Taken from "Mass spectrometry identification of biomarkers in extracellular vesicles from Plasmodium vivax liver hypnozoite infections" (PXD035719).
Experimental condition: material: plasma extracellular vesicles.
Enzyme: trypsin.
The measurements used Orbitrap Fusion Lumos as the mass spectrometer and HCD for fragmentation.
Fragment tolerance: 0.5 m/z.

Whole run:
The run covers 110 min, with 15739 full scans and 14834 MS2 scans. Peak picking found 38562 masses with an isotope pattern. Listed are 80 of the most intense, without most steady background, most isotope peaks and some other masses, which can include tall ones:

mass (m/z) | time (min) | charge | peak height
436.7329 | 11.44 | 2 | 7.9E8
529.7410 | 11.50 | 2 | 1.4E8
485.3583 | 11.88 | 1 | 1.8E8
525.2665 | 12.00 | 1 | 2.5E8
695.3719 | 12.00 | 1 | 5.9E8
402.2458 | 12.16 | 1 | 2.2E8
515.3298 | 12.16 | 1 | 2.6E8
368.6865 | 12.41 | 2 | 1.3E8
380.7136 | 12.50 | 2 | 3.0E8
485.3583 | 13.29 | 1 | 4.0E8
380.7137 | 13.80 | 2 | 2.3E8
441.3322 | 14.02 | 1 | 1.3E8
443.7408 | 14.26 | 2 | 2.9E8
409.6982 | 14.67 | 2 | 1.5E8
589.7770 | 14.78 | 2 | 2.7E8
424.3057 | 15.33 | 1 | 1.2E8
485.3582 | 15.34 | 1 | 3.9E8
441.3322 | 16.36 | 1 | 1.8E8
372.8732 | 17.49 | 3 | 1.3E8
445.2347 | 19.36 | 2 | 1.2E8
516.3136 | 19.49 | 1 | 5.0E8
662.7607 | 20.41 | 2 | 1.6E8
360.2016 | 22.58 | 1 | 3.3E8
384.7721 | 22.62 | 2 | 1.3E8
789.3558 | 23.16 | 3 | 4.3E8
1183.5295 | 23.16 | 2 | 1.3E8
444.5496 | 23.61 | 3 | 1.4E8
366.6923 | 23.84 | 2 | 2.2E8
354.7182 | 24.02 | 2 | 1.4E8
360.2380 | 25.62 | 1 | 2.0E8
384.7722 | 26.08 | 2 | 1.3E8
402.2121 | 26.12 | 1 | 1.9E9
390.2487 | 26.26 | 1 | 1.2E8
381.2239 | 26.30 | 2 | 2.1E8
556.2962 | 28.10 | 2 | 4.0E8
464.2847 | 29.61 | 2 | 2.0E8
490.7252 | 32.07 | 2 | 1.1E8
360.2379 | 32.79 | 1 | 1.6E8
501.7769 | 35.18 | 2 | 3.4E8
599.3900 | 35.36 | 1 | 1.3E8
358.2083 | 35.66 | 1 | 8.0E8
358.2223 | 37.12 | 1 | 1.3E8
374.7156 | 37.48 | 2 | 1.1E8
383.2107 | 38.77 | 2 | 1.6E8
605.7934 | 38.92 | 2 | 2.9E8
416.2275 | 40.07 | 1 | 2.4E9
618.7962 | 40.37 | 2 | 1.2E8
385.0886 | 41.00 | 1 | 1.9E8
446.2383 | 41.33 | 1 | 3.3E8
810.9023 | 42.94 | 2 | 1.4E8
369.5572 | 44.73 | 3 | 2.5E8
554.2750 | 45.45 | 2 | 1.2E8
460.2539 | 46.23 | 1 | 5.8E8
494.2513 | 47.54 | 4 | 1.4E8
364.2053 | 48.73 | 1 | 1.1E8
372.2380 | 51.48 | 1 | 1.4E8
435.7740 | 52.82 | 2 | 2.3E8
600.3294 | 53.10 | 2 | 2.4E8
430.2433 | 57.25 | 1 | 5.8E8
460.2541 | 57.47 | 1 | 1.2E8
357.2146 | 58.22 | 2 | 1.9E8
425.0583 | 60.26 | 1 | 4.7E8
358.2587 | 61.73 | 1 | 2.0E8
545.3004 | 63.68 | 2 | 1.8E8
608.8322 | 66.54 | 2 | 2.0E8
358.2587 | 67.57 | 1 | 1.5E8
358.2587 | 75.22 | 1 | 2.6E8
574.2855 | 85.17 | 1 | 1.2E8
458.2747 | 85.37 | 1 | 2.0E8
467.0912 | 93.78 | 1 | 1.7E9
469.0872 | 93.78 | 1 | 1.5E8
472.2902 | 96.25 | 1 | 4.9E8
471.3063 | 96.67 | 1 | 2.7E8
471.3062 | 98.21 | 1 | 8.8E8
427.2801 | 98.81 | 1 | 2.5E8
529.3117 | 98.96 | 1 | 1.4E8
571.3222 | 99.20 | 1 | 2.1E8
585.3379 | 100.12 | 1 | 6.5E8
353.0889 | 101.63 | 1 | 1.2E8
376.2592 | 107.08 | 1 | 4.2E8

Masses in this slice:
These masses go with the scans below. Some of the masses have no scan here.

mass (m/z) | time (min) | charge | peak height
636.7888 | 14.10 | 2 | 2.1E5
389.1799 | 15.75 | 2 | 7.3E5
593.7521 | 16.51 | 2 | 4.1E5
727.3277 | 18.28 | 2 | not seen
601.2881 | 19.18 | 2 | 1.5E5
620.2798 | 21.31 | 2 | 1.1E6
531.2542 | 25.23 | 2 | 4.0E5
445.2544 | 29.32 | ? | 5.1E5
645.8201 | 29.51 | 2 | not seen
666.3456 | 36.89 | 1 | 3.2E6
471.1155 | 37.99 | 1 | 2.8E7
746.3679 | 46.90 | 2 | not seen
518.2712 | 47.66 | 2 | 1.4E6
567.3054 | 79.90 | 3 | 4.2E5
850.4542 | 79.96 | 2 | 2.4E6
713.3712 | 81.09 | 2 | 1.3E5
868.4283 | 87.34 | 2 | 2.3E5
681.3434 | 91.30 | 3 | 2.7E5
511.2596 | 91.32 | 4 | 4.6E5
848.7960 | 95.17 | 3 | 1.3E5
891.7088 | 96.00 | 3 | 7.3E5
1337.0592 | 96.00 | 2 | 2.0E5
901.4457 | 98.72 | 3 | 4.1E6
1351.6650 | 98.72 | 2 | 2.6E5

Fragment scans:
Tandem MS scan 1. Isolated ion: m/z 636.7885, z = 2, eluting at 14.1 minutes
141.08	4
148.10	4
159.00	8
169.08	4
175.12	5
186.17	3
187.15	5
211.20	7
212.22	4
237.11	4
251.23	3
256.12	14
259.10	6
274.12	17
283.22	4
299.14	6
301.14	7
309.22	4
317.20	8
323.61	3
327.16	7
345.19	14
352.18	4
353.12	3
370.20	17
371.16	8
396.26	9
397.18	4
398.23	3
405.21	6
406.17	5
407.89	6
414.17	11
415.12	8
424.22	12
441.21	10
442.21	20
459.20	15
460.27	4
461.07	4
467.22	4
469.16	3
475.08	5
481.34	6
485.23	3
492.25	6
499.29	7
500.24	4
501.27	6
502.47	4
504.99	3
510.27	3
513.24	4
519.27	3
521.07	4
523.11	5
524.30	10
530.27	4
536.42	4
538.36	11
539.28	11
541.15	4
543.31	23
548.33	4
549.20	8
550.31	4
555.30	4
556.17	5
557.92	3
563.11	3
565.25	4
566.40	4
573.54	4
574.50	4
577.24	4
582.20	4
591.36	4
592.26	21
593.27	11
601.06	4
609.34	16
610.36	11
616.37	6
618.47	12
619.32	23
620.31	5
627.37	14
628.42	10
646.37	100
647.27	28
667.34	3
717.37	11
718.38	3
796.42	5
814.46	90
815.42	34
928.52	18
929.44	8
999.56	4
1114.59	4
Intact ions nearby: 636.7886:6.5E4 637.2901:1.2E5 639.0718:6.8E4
Matched peaks:
148.10,y1
405.21,y3
492.25,y4
549.20,y5
646.37,y6
717.37,y7
814.46,y8
928.52,y9
999.56,y10
1114.59,y11
159.00,b2
274.12,b3
345.19,b4
459.20,b5
627.37,b7
259.10,y2-H2O
796.42,y8-H2O
141.08,b2-H2O
256.12,b3-H2O
327.16,b4-H2O
441.21,b5-H2O
442.21,b5-NH3
538.36,b6-H2O
609.34,b7-H2O
317.20,a4
460.27,b5 iso1
550.31,y5 iso1
647.27,y6 iso1
718.38,y7 iso1
815.42,y8 iso1
929.44,y9 iso1
Rank 1: GTDANPAPGSKEE - near certain, 99%

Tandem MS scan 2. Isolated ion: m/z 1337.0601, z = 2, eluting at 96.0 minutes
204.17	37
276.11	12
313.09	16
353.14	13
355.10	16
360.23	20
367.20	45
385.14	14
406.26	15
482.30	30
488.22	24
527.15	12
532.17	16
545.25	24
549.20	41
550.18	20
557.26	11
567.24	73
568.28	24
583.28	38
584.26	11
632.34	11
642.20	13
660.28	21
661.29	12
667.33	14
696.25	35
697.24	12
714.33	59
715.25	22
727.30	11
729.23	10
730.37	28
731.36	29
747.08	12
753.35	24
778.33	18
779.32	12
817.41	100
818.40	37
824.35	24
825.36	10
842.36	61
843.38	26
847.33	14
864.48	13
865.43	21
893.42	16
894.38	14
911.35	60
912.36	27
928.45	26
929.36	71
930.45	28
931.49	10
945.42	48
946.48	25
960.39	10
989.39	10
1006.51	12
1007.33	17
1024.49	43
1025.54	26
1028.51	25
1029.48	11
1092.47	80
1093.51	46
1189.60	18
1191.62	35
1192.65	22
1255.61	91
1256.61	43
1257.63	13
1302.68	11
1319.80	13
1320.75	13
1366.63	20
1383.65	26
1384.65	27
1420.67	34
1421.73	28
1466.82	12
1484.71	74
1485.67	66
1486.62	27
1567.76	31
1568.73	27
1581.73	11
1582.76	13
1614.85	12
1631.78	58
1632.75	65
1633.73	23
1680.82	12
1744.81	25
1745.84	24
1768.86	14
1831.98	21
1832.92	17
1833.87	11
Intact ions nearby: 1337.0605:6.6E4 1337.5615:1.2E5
Matched peaks:
204.17,y2
367.20,y3
482.30,y4
583.28,y5
730.37,y6
817.41,y7
945.42,y8
1092.47,y9
1255.61,y10
1383.65,y11
1484.71,y12
1631.78,y13
1744.81,y14
1831.98,y15
355.10,b4
567.24,b6
714.33,b7
842.36,b8
929.36,b9
1189.60,b11
1581.73,b14
928.45,y8-NH3
1366.63,y11-NH3
549.20,b6-H2O
696.25,b7-H2O
824.35,b8-H2O
911.35,b9-H2O
1024.49,b10-H2O
568.28,b6 iso1
584.26,y5 iso1
715.25,b7 iso1
818.40,y7 iso1
843.38,b8 iso1
930.45,b9 iso1
946.48,y8 iso1
1025.54,b10-H2O iso1
1093.51,y9 iso1
1256.61,y10 iso1
1384.65,y11 iso1
1485.67,y12 iso1
1582.76,b14 iso1
1632.75,y13 iso1
1745.84,y14 iso1
1832.92,y15 iso1
Rank 1: (-17.03)-QADGPDM(+15.99)QSLFTQYFQSM(+15.99)TDYGK - near certain, 99%

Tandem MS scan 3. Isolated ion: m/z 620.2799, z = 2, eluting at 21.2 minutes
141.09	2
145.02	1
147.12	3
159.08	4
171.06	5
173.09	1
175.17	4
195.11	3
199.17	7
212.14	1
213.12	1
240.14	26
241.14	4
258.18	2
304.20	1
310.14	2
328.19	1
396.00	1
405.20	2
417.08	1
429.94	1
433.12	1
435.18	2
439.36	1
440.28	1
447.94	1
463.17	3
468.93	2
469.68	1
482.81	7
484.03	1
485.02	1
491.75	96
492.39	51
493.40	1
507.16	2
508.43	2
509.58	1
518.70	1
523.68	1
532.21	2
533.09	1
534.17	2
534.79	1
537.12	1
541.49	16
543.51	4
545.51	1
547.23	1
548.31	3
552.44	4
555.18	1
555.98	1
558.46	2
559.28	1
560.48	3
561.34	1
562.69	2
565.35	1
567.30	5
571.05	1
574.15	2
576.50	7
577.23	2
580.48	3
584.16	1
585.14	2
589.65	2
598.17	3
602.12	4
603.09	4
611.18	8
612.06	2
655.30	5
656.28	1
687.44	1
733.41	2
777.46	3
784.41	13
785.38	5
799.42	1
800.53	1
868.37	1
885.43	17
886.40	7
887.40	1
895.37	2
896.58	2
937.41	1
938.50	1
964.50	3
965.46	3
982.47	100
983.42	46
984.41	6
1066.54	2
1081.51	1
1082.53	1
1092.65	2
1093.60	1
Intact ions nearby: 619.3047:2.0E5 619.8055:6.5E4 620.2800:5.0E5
Matched peaks:
175.17,y1
492.39,y4
655.30,y5
784.41,y6
885.43,y7
982.47,y8
491.75,y8²⁺
541.49,y9²⁺
159.08,b2
964.50,y8-H2O
240.14,b3-H2O
567.30,b6-H2O
493.40,y4 iso1
656.28,y5 iso1
785.38,y6 iso1
886.40,y7 iso1
983.42,y8 iso1
Rank 1: GTVPTEM(+31.99)STER - very likely, 90%

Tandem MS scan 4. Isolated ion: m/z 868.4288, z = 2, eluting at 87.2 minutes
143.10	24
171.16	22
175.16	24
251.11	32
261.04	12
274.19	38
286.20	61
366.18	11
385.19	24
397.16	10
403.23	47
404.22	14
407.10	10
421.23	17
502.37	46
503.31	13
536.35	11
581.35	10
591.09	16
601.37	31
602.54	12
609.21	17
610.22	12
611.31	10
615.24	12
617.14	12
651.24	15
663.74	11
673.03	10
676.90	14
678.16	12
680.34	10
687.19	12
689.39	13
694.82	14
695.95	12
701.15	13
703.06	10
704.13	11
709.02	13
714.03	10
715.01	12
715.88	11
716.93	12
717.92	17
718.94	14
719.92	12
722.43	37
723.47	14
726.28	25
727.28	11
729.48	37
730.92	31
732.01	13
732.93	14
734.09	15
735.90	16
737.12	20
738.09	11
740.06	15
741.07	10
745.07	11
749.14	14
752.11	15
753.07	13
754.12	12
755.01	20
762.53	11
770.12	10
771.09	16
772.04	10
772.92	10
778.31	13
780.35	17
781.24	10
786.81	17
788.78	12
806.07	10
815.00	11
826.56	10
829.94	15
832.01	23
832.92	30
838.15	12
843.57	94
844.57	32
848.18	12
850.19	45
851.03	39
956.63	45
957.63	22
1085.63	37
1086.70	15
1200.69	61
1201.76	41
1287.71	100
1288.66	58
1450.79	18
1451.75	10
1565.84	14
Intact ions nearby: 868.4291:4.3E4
Matched peaks:
175.16,y1
274.19,y2
403.23,y3
502.37,y4
601.37,y5
729.48,y6
843.57,y7
956.63,y8
1085.63,y9
1200.69,y10
1287.71,y11
1450.79,y12
1565.84,y13
171.16,b2
286.20,b3
536.35,b5
651.24,b6
780.35,b7
143.10,a2
421.23,a4
404.22,y3 iso1
503.31,y4 iso1
602.54,y5 iso1
781.24,b7 iso1
844.57,y7 iso1
957.63,y8 iso1
1086.70,y9 iso1
1201.76,y10 iso1
1288.66,y11 iso1
1451.75,y12 iso1
Rank 1: GLDYSDEINQVVEVR - near certain, 99%

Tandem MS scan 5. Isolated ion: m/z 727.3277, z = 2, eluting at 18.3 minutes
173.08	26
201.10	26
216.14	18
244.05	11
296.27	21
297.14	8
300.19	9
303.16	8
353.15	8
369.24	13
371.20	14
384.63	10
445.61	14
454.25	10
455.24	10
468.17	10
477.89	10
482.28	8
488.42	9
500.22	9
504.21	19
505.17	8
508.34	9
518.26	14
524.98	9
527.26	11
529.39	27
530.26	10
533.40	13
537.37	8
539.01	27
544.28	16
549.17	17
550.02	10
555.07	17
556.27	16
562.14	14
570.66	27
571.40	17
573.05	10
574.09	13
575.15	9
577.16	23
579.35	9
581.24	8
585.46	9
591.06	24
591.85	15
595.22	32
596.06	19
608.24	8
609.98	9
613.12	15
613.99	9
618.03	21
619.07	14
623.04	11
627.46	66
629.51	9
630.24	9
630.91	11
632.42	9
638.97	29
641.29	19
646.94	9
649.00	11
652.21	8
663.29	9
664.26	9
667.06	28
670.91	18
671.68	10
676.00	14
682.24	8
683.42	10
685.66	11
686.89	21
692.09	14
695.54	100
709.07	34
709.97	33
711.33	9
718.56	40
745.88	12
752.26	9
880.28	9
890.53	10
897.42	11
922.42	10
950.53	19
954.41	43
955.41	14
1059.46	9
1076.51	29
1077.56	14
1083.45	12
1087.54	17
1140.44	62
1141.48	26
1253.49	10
Matched peaks:
504.21,y5
641.29,y6
897.42,y8
954.41,y9
477.89,y9²⁺
1083.45,y10
1140.44,y11
1253.49,y12
627.46,y12²⁺
670.91,y13²⁺
201.10,b2
371.20,b4
500.22,b5
950.53,b9
1087.54,b10
752.26,y7-NH3
296.27,b3-H2O
353.15,b4-H2O
482.28,b5-H2O
173.08,a2
718.56,precursor-H2O²⁺
505.17,y5 iso1
955.41,y9 iso1
1141.48,y11 iso1
Rank 1: LSIGEGQQHHM(+15.99)GGS - near certain, 99%

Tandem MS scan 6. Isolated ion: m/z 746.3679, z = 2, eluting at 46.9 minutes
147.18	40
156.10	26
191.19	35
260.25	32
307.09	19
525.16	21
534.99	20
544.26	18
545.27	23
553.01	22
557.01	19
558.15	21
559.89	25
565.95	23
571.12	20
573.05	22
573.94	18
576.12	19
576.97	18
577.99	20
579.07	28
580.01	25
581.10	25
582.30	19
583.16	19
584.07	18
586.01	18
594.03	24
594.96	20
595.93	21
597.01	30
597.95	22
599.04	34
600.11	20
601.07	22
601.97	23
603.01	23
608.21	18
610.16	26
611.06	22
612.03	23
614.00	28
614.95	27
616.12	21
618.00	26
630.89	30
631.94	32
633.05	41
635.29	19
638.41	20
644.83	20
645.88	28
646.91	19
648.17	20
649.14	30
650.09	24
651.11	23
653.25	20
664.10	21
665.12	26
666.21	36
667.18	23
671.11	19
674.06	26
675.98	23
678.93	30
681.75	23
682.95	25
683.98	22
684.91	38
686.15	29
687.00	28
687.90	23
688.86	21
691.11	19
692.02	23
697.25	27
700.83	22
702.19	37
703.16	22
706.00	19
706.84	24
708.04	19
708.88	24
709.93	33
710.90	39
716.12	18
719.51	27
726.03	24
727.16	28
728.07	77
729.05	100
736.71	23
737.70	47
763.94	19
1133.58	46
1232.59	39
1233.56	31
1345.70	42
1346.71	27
Matched peaks: no ion series assigned
Rank 1: no reliable match

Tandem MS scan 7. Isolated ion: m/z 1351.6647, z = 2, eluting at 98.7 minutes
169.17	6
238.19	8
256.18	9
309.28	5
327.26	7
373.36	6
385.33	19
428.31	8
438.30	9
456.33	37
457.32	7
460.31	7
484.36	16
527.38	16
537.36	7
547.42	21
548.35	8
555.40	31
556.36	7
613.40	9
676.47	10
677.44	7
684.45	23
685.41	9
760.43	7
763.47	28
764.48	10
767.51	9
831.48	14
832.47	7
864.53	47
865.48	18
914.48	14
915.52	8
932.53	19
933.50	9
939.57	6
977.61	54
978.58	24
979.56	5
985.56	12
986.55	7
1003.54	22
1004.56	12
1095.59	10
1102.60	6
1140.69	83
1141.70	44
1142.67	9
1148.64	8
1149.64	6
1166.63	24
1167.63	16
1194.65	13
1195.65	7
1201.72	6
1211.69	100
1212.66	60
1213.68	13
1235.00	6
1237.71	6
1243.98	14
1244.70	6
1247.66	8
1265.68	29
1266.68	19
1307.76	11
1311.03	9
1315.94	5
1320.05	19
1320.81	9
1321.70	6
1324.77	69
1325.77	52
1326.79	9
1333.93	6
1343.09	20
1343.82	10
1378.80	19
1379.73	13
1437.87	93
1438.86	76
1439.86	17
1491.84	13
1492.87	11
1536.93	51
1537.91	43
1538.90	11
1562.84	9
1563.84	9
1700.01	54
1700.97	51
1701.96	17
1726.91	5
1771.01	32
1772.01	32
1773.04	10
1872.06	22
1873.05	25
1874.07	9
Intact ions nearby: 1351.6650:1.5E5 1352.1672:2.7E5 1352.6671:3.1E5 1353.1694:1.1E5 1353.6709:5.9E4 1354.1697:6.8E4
Matched peaks:
373.36,y3
460.31,y4
547.42,y5
676.47,y6
763.47,y7
864.53,y8
977.61,y9
1140.69,y10
1211.69,y11
1324.77,y12
1437.87,y13
1536.93,y14
1700.01,y15
1771.01,y16
1872.06,y17
169.17,b2
256.18,b3
327.26,b4
456.33,b5
555.40,b6
684.45,b7
831.48,b8
932.53,b9
1003.54,b10
1166.63,b11
1265.68,b12
1378.80,b13
1491.84,b14
1562.84,b15
1194.65,y11-NH3
238.19,b3-H2O
309.28,b4-H2O
438.30,b5-H2O
537.36,b6-H2O
914.48,b9-H2O
985.56,b10-H2O
1148.64,b11-H2O
1247.66,b12-H2O
428.31,a5
527.38,a6
1237.71,a12
1343.09,precursor-H2O²⁺
457.32,b5 iso1
548.35,y5 iso1
556.36,b6 iso1
685.41,b7 iso1
764.48,y7 iso1
832.47,b8 iso1
865.48,y8 iso1
933.50,b9 iso1
978.58,y9 iso1
1004.56,b10 iso1
1141.70,y10 iso1
1149.64,b11-H2O iso1
1167.63,b11 iso1
1195.65,y11-NH3 iso1
1212.66,y11 iso1
1266.68,b12 iso1
1325.77,y12 iso1
1379.73,b13 iso1
1438.86,y13 iso1
1492.87,b14 iso1
1537.91,y14 iso1
1563.84,b15 iso1
1700.97,y15 iso1
1772.01,y16 iso1
1873.05,y17 iso1
Rank 1: APSAEVEM(+15.99)TAYVLLAYLTSESSRPT - near certain, 99%

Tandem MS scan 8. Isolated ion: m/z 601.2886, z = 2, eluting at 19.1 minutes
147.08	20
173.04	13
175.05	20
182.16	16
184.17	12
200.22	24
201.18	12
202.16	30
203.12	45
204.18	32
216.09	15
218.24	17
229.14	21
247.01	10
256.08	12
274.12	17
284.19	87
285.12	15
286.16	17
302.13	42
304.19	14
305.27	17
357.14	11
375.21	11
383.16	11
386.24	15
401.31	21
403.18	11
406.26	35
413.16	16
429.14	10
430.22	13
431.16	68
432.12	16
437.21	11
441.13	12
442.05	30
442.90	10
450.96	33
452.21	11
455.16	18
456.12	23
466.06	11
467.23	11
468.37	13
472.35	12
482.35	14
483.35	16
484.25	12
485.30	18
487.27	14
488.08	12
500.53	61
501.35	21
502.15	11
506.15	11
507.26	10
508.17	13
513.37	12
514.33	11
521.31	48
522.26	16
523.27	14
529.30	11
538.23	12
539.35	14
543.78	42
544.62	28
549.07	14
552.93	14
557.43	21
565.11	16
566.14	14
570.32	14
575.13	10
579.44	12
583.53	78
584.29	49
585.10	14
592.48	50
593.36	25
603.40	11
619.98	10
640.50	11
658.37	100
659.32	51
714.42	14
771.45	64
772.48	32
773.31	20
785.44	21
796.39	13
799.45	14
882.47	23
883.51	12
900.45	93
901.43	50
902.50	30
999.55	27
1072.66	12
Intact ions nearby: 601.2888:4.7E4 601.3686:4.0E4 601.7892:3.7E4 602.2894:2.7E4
Matched peaks:
147.08,y1
204.18,y2
305.27,y3
406.26,y4
521.31,y5
658.37,y6
771.45,y7
386.24,y7²⁺
900.45,y8
450.96,y8²⁺
999.55,y9
500.53,y9²⁺
543.78,y10²⁺
203.12,b2
302.13,b3
431.16,b4
796.39,b7
882.47,y8-H2O
284.19,b3-H2O
413.16,b4-H2O
175.05,a2
274.12,a3
403.18,a4
592.48,precursor-H2O²⁺
432.12,b4 iso1
522.26,y5 iso1
659.32,y6 iso1
772.48,y7 iso1
883.51,y8-H2O iso1
901.43,y8 iso1
Rank 1: DSVQ(+0.98)IHDTTGK - near certain, 99%

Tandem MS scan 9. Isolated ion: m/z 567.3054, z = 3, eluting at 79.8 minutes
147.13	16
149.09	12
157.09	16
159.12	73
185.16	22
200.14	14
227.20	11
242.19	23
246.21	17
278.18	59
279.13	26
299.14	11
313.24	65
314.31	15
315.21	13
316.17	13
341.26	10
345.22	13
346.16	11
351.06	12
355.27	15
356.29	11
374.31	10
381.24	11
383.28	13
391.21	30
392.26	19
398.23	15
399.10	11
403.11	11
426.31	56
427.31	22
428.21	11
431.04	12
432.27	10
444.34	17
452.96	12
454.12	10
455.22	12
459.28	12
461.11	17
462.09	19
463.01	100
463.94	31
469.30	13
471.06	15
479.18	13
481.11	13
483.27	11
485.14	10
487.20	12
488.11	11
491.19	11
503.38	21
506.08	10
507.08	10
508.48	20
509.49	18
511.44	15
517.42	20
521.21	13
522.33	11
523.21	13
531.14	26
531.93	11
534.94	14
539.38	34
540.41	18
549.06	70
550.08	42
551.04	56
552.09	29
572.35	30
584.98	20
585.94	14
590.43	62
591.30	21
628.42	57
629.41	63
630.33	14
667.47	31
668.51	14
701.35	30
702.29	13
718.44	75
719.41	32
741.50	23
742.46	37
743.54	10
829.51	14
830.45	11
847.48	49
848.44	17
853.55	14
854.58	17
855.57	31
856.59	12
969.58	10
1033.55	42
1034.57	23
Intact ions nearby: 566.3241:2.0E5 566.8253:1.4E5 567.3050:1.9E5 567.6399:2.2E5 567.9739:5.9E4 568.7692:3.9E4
Matched peaks:
147.13,y1
246.21,y2
374.31,y3
503.38,y4
590.43,y5
718.44,y6
847.48,y7
1033.55,y8
517.42,y8²⁺
185.16,b2
313.24,b3
426.31,b4
539.38,b5
667.47,b6
853.55,b7
511.44,a5
572.35,y5-H2O or y9-H2O²⁺
159.12,immonium W
591.30,y5 iso1
668.51,b6 iso1
719.41,y6 iso1
848.44,y7 iso1
1034.57,y8 iso1
Rank 1: IAQLLQWEQSEQVK - near certain, 99%

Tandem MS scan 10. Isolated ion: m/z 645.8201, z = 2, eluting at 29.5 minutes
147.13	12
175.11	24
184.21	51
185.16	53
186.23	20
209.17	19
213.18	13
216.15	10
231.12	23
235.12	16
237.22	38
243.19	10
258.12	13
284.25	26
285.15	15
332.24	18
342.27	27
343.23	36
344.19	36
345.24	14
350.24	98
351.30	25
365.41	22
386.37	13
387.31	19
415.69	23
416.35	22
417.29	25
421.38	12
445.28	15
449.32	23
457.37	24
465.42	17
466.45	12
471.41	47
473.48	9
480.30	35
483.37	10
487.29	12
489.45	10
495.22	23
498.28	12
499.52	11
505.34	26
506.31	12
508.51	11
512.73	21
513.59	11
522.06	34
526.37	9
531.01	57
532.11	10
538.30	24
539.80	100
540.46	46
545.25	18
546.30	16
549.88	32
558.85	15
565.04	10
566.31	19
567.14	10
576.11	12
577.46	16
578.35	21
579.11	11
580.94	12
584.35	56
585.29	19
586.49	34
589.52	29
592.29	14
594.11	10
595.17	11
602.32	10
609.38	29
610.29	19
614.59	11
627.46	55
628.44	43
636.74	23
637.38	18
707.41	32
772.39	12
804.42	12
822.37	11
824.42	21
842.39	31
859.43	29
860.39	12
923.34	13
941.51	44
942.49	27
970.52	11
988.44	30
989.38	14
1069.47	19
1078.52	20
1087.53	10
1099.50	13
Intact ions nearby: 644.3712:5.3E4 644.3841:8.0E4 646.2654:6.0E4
Matched peaks:
487.29,y4
584.35,y5
842.39,y7
1078.52,y9
539.80,y9²⁺
589.52,y10²⁺
213.18,b2
449.32,b4
578.35,b5
707.41,b6
804.42,b7
586.49,b10²⁺
231.12,y2-H2O
566.31,y5-H2O
824.42,y7-H2O
332.24,b3-H2O
185.16,a2
350.24,b3 or y3
471.41,y8²⁺ or b8²⁺
941.51,y8 or b8
585.29,y5 iso1
Rank 1: LVHVEEPHTET - near certain, 99%

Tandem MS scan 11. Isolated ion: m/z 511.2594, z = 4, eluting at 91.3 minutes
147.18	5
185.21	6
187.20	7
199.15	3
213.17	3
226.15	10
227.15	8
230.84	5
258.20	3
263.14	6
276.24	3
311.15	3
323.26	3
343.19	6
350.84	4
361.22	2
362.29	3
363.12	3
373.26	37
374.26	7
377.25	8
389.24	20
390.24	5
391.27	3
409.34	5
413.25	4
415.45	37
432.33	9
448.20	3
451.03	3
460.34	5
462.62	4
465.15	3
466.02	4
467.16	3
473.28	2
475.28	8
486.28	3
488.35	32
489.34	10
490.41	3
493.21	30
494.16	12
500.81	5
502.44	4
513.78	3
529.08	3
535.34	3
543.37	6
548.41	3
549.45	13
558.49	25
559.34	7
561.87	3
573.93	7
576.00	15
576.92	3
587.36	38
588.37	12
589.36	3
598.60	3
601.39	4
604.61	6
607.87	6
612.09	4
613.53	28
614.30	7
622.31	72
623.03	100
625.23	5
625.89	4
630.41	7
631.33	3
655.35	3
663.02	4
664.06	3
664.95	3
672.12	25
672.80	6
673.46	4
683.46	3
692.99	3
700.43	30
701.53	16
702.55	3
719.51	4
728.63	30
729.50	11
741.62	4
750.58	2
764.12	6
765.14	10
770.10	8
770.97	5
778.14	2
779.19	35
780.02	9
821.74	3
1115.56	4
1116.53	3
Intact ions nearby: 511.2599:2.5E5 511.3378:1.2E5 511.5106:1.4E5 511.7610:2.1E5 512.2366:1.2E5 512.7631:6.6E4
Matched peaks:
147.18,y1
373.26,y3
502.44,y4
623.03,y11²⁺
613.53,b5
700.43,b6
374.26,y3 iso1
701.53,b6 iso1
Rank 1: YSM(+15.99)QSSPKTTEPVSELLK via the M+1 peak - very likely, 90%

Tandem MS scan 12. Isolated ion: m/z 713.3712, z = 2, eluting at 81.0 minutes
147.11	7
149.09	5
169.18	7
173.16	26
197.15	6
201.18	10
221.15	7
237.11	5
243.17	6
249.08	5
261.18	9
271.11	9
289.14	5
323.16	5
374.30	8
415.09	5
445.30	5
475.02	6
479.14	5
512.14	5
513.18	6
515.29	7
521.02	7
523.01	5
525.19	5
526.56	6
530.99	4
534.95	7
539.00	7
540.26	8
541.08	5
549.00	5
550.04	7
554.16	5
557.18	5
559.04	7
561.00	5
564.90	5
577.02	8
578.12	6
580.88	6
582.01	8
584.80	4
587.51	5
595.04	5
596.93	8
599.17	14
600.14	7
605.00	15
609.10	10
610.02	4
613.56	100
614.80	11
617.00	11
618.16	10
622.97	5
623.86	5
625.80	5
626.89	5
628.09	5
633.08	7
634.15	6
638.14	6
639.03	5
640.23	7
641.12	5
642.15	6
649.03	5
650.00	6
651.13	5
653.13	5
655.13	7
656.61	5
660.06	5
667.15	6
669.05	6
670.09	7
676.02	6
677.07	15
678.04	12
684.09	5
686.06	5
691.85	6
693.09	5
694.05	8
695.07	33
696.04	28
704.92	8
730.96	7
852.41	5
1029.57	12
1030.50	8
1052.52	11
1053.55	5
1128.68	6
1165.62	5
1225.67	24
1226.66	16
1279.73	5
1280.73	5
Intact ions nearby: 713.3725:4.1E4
Matched peaks:
147.11,y1
261.18,y2
374.30,y3
1029.57,y9
1128.68,y10
1225.67,y11
613.56,y11²⁺
201.18,b2
1052.52,b10
1165.62,b11
1279.73,b12
243.17,y2-H2O
173.16,a2
540.26,a6
1030.50,y9 iso1
1053.55,b10 iso1
1226.66,y11 iso1
1280.73,b12 iso1
Rank 1: SLPVGNTVFDLNK and a sodium ion in place of a proton (+21.982 Da), position not fixed by the fragments - very likely, 90%

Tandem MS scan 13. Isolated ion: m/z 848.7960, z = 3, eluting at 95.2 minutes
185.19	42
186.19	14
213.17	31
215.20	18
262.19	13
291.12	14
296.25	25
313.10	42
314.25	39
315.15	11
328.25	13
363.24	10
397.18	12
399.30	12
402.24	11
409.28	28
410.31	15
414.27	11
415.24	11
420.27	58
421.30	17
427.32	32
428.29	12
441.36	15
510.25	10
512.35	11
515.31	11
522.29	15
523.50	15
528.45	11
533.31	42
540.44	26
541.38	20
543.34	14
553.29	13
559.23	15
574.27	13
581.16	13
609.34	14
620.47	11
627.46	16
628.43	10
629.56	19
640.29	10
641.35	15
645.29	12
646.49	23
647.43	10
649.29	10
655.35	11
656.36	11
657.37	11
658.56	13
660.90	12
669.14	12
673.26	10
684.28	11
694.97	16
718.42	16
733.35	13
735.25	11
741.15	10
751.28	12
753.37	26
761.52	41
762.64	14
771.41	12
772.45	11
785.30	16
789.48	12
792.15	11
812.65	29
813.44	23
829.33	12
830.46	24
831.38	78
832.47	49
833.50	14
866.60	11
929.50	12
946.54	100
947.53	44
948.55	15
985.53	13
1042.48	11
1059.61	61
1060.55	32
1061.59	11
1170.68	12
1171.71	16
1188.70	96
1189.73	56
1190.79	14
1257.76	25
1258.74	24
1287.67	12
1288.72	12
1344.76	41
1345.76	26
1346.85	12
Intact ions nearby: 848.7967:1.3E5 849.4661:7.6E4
Matched peaks:
262.19,y2
363.24,y3
420.27,y4
533.31,y5
646.49,y6
761.52,y7
832.47,y8
946.54,y9
1059.61,y10
1188.70,y11
1287.67,y12
1344.76,y13
831.38,y16²⁺
213.17,b2
427.32,b4
540.44,b5
627.46,b6
1257.76,b13
629.56,b13²⁺
402.24,y4-H2O
515.31,y5-H2O
929.50,y9-NH3
1170.68,y11-H2O
296.25,b3-H2O
866.60,b9-H2O
185.19,a2
399.30,a4
771.41,b8 or y15-H2O²⁺
421.30,y4 iso1
428.29,b4 iso1
647.43,y6 iso1
762.64,y7 iso1
833.50,y8 iso1
947.53,y9 iso1
1060.55,y10 iso1
1189.73,y11 iso1
1258.74,b13 iso1
1288.72,y12 iso1
1345.76,y13 iso1
Rank 1: LVTLLSGSLTSQGVELNADILGTDK - near certain, 99%

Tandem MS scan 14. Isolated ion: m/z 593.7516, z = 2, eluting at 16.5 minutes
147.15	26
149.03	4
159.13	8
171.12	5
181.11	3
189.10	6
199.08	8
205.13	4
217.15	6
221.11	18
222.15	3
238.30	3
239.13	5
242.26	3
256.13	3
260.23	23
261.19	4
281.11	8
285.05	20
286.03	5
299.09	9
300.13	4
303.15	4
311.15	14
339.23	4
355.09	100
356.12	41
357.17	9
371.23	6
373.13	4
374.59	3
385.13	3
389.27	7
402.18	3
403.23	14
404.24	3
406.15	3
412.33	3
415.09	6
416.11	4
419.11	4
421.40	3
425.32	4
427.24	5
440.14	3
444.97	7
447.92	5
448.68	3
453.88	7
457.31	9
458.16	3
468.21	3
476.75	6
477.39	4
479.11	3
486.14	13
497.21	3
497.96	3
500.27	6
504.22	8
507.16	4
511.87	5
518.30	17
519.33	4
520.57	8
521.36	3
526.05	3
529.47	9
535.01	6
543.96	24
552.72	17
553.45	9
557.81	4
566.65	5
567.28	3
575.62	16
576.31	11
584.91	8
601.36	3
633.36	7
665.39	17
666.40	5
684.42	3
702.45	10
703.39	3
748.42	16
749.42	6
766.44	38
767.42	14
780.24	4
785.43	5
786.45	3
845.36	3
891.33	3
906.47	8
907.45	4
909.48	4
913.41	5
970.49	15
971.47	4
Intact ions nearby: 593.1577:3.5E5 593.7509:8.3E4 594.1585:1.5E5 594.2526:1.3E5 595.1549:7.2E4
Matched peaks:
147.15,y1
260.23,y2
389.27,y3
518.30,y4
665.39,y5
766.44,y6
913.41,y7
457.31,y7²⁺
970.49,y8
529.47,y9²⁺
217.15,b2
242.26,y2-H2O
371.23,y3-H2O
748.42,y6-H2O
199.08,b2-H2O
256.13,b3-H2O
403.23,b4-H2O
504.22,b5-H2O
189.10,a2
584.91,precursor-H2O²⁺
404.24,b4-H2O iso1
519.33,y4 iso1
666.40,y5 iso1
767.42,y6 iso1
971.47,y8 iso1
Rank 1: ESGM(+15.99)TM(+15.99)EELK - near certain, 99%

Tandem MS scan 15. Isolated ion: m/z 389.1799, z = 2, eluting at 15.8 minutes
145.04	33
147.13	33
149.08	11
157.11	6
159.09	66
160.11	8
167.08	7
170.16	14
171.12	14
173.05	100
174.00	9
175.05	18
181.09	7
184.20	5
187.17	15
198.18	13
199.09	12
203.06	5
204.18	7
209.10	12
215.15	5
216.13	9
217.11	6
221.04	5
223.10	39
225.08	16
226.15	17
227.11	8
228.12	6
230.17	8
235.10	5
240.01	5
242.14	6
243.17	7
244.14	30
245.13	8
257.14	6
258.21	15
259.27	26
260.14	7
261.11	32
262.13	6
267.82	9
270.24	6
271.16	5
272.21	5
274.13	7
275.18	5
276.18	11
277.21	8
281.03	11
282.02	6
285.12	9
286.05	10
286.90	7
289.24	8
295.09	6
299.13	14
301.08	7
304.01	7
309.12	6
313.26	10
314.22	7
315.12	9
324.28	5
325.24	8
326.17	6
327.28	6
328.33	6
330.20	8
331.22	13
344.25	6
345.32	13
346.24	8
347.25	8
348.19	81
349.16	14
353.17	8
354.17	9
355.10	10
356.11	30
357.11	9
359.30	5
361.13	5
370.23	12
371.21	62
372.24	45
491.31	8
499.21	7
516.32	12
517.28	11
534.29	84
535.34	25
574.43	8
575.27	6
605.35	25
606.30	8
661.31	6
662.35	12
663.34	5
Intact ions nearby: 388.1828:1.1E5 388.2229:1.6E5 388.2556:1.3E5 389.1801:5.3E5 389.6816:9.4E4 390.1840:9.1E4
Matched peaks:
147.13,y1
261.11,y2
348.19,y3
534.29,y4
267.82,y4²⁺
605.35,y5
662.35,y6
173.05,b2
244.14,b3
243.17,y2-H2O
330.20,y3-H2O
331.22,y3-NH3
516.32,y4-H2O
226.15,b3-H2O
499.21,b5-H2O
145.04,a2
216.13,a3
159.09,immonium W
535.34,y4 iso1
606.30,y5 iso1
663.34,y6 iso1
Rank 1: DGAWSNK - near certain, 99%

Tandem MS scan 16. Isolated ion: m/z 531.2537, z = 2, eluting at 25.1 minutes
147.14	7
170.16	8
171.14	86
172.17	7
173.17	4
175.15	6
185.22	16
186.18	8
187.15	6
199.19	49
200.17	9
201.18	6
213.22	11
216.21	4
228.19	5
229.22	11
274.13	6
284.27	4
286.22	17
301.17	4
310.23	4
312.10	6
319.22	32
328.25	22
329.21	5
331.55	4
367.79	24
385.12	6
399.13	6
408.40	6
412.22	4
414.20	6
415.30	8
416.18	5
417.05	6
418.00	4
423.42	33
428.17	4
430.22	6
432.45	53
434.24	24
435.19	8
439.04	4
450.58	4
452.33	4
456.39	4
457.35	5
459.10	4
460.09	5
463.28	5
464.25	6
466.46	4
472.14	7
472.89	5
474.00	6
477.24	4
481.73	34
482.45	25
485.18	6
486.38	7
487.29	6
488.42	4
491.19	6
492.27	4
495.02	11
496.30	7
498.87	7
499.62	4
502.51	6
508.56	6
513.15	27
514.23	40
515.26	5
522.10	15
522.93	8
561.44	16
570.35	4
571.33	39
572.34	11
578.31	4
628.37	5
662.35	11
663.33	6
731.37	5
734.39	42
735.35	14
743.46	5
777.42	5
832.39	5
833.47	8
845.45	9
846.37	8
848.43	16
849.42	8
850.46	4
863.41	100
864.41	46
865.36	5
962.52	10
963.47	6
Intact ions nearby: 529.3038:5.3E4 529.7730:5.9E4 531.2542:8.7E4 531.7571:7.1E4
Matched peaks:
175.15,y1
319.22,y3
434.24,y4
571.33,y5
286.22,y5²⁺
734.39,y6
367.79,y6²⁺
863.41,y7
432.45,y7²⁺
962.52,y8
481.73,y8²⁺
199.19,b2
328.25,b3
628.37,b5
743.46,b6
301.17,y3-H2O
845.45,y7-H2O
423.42,y7-H2O²⁺
310.23,b3-H2O
171.14,a2
522.10,precursor-H2O²⁺
435.19,y4 iso1
572.34,y5 iso1
735.35,y6 iso1
864.41,y7 iso1
963.47,y8 iso1
Rank 1: VVEYHDGSR - near certain, 99%

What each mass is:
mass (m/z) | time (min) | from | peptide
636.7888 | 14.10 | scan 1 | GTDANPAPGSKEE
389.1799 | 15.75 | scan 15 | DGAWSNK
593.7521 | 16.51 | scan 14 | ESGM(+15.99)TM(+15.99)EELK
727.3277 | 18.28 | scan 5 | LSIGEGQQHHM(+15.99)GGS
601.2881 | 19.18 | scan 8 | DSVQ(+0.98)IHDTTGK
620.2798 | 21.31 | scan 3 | GTVPTEM(+31.99)STER
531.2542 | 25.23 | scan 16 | VVEYHDGSR
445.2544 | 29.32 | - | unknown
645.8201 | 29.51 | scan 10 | LVHVEEPHTET
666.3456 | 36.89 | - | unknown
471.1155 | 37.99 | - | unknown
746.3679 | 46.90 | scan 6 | unknown
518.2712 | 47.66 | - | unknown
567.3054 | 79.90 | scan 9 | IAQLLQWEQSEQVK
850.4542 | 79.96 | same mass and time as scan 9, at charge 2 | IAQLLQWEQSEQVK
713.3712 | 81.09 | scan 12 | SLPVGNTVFDLNK with a sodium ion in place of a proton (+21.982 Da) (unlocalised)
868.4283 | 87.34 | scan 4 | GLDYSDEINQVVEVR
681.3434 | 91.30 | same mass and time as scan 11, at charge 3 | YSM(+15.99)QSSPKTTEPVSELLK via the M+1 peak
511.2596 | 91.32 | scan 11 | YSM(+15.99)QSSPKTTEPVSELLK via the M+1 peak
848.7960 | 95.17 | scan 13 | LVTLLSGSLTSQGVELNADILGTDK
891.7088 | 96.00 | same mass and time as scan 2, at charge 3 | (-17.03)-QADGPDM(+15.99)QSLFTQYFQSM(+15.99)TDYGK
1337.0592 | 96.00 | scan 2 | (-17.03)-QADGPDM(+15.99)QSLFTQYFQSM(+15.99)TDYGK
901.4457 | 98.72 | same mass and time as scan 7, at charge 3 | APSAEVEM(+15.99)TAYVLLAYLTSESSRPT
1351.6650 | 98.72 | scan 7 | APSAEVEM(+15.99)TAYVLLAYLTSESSRPT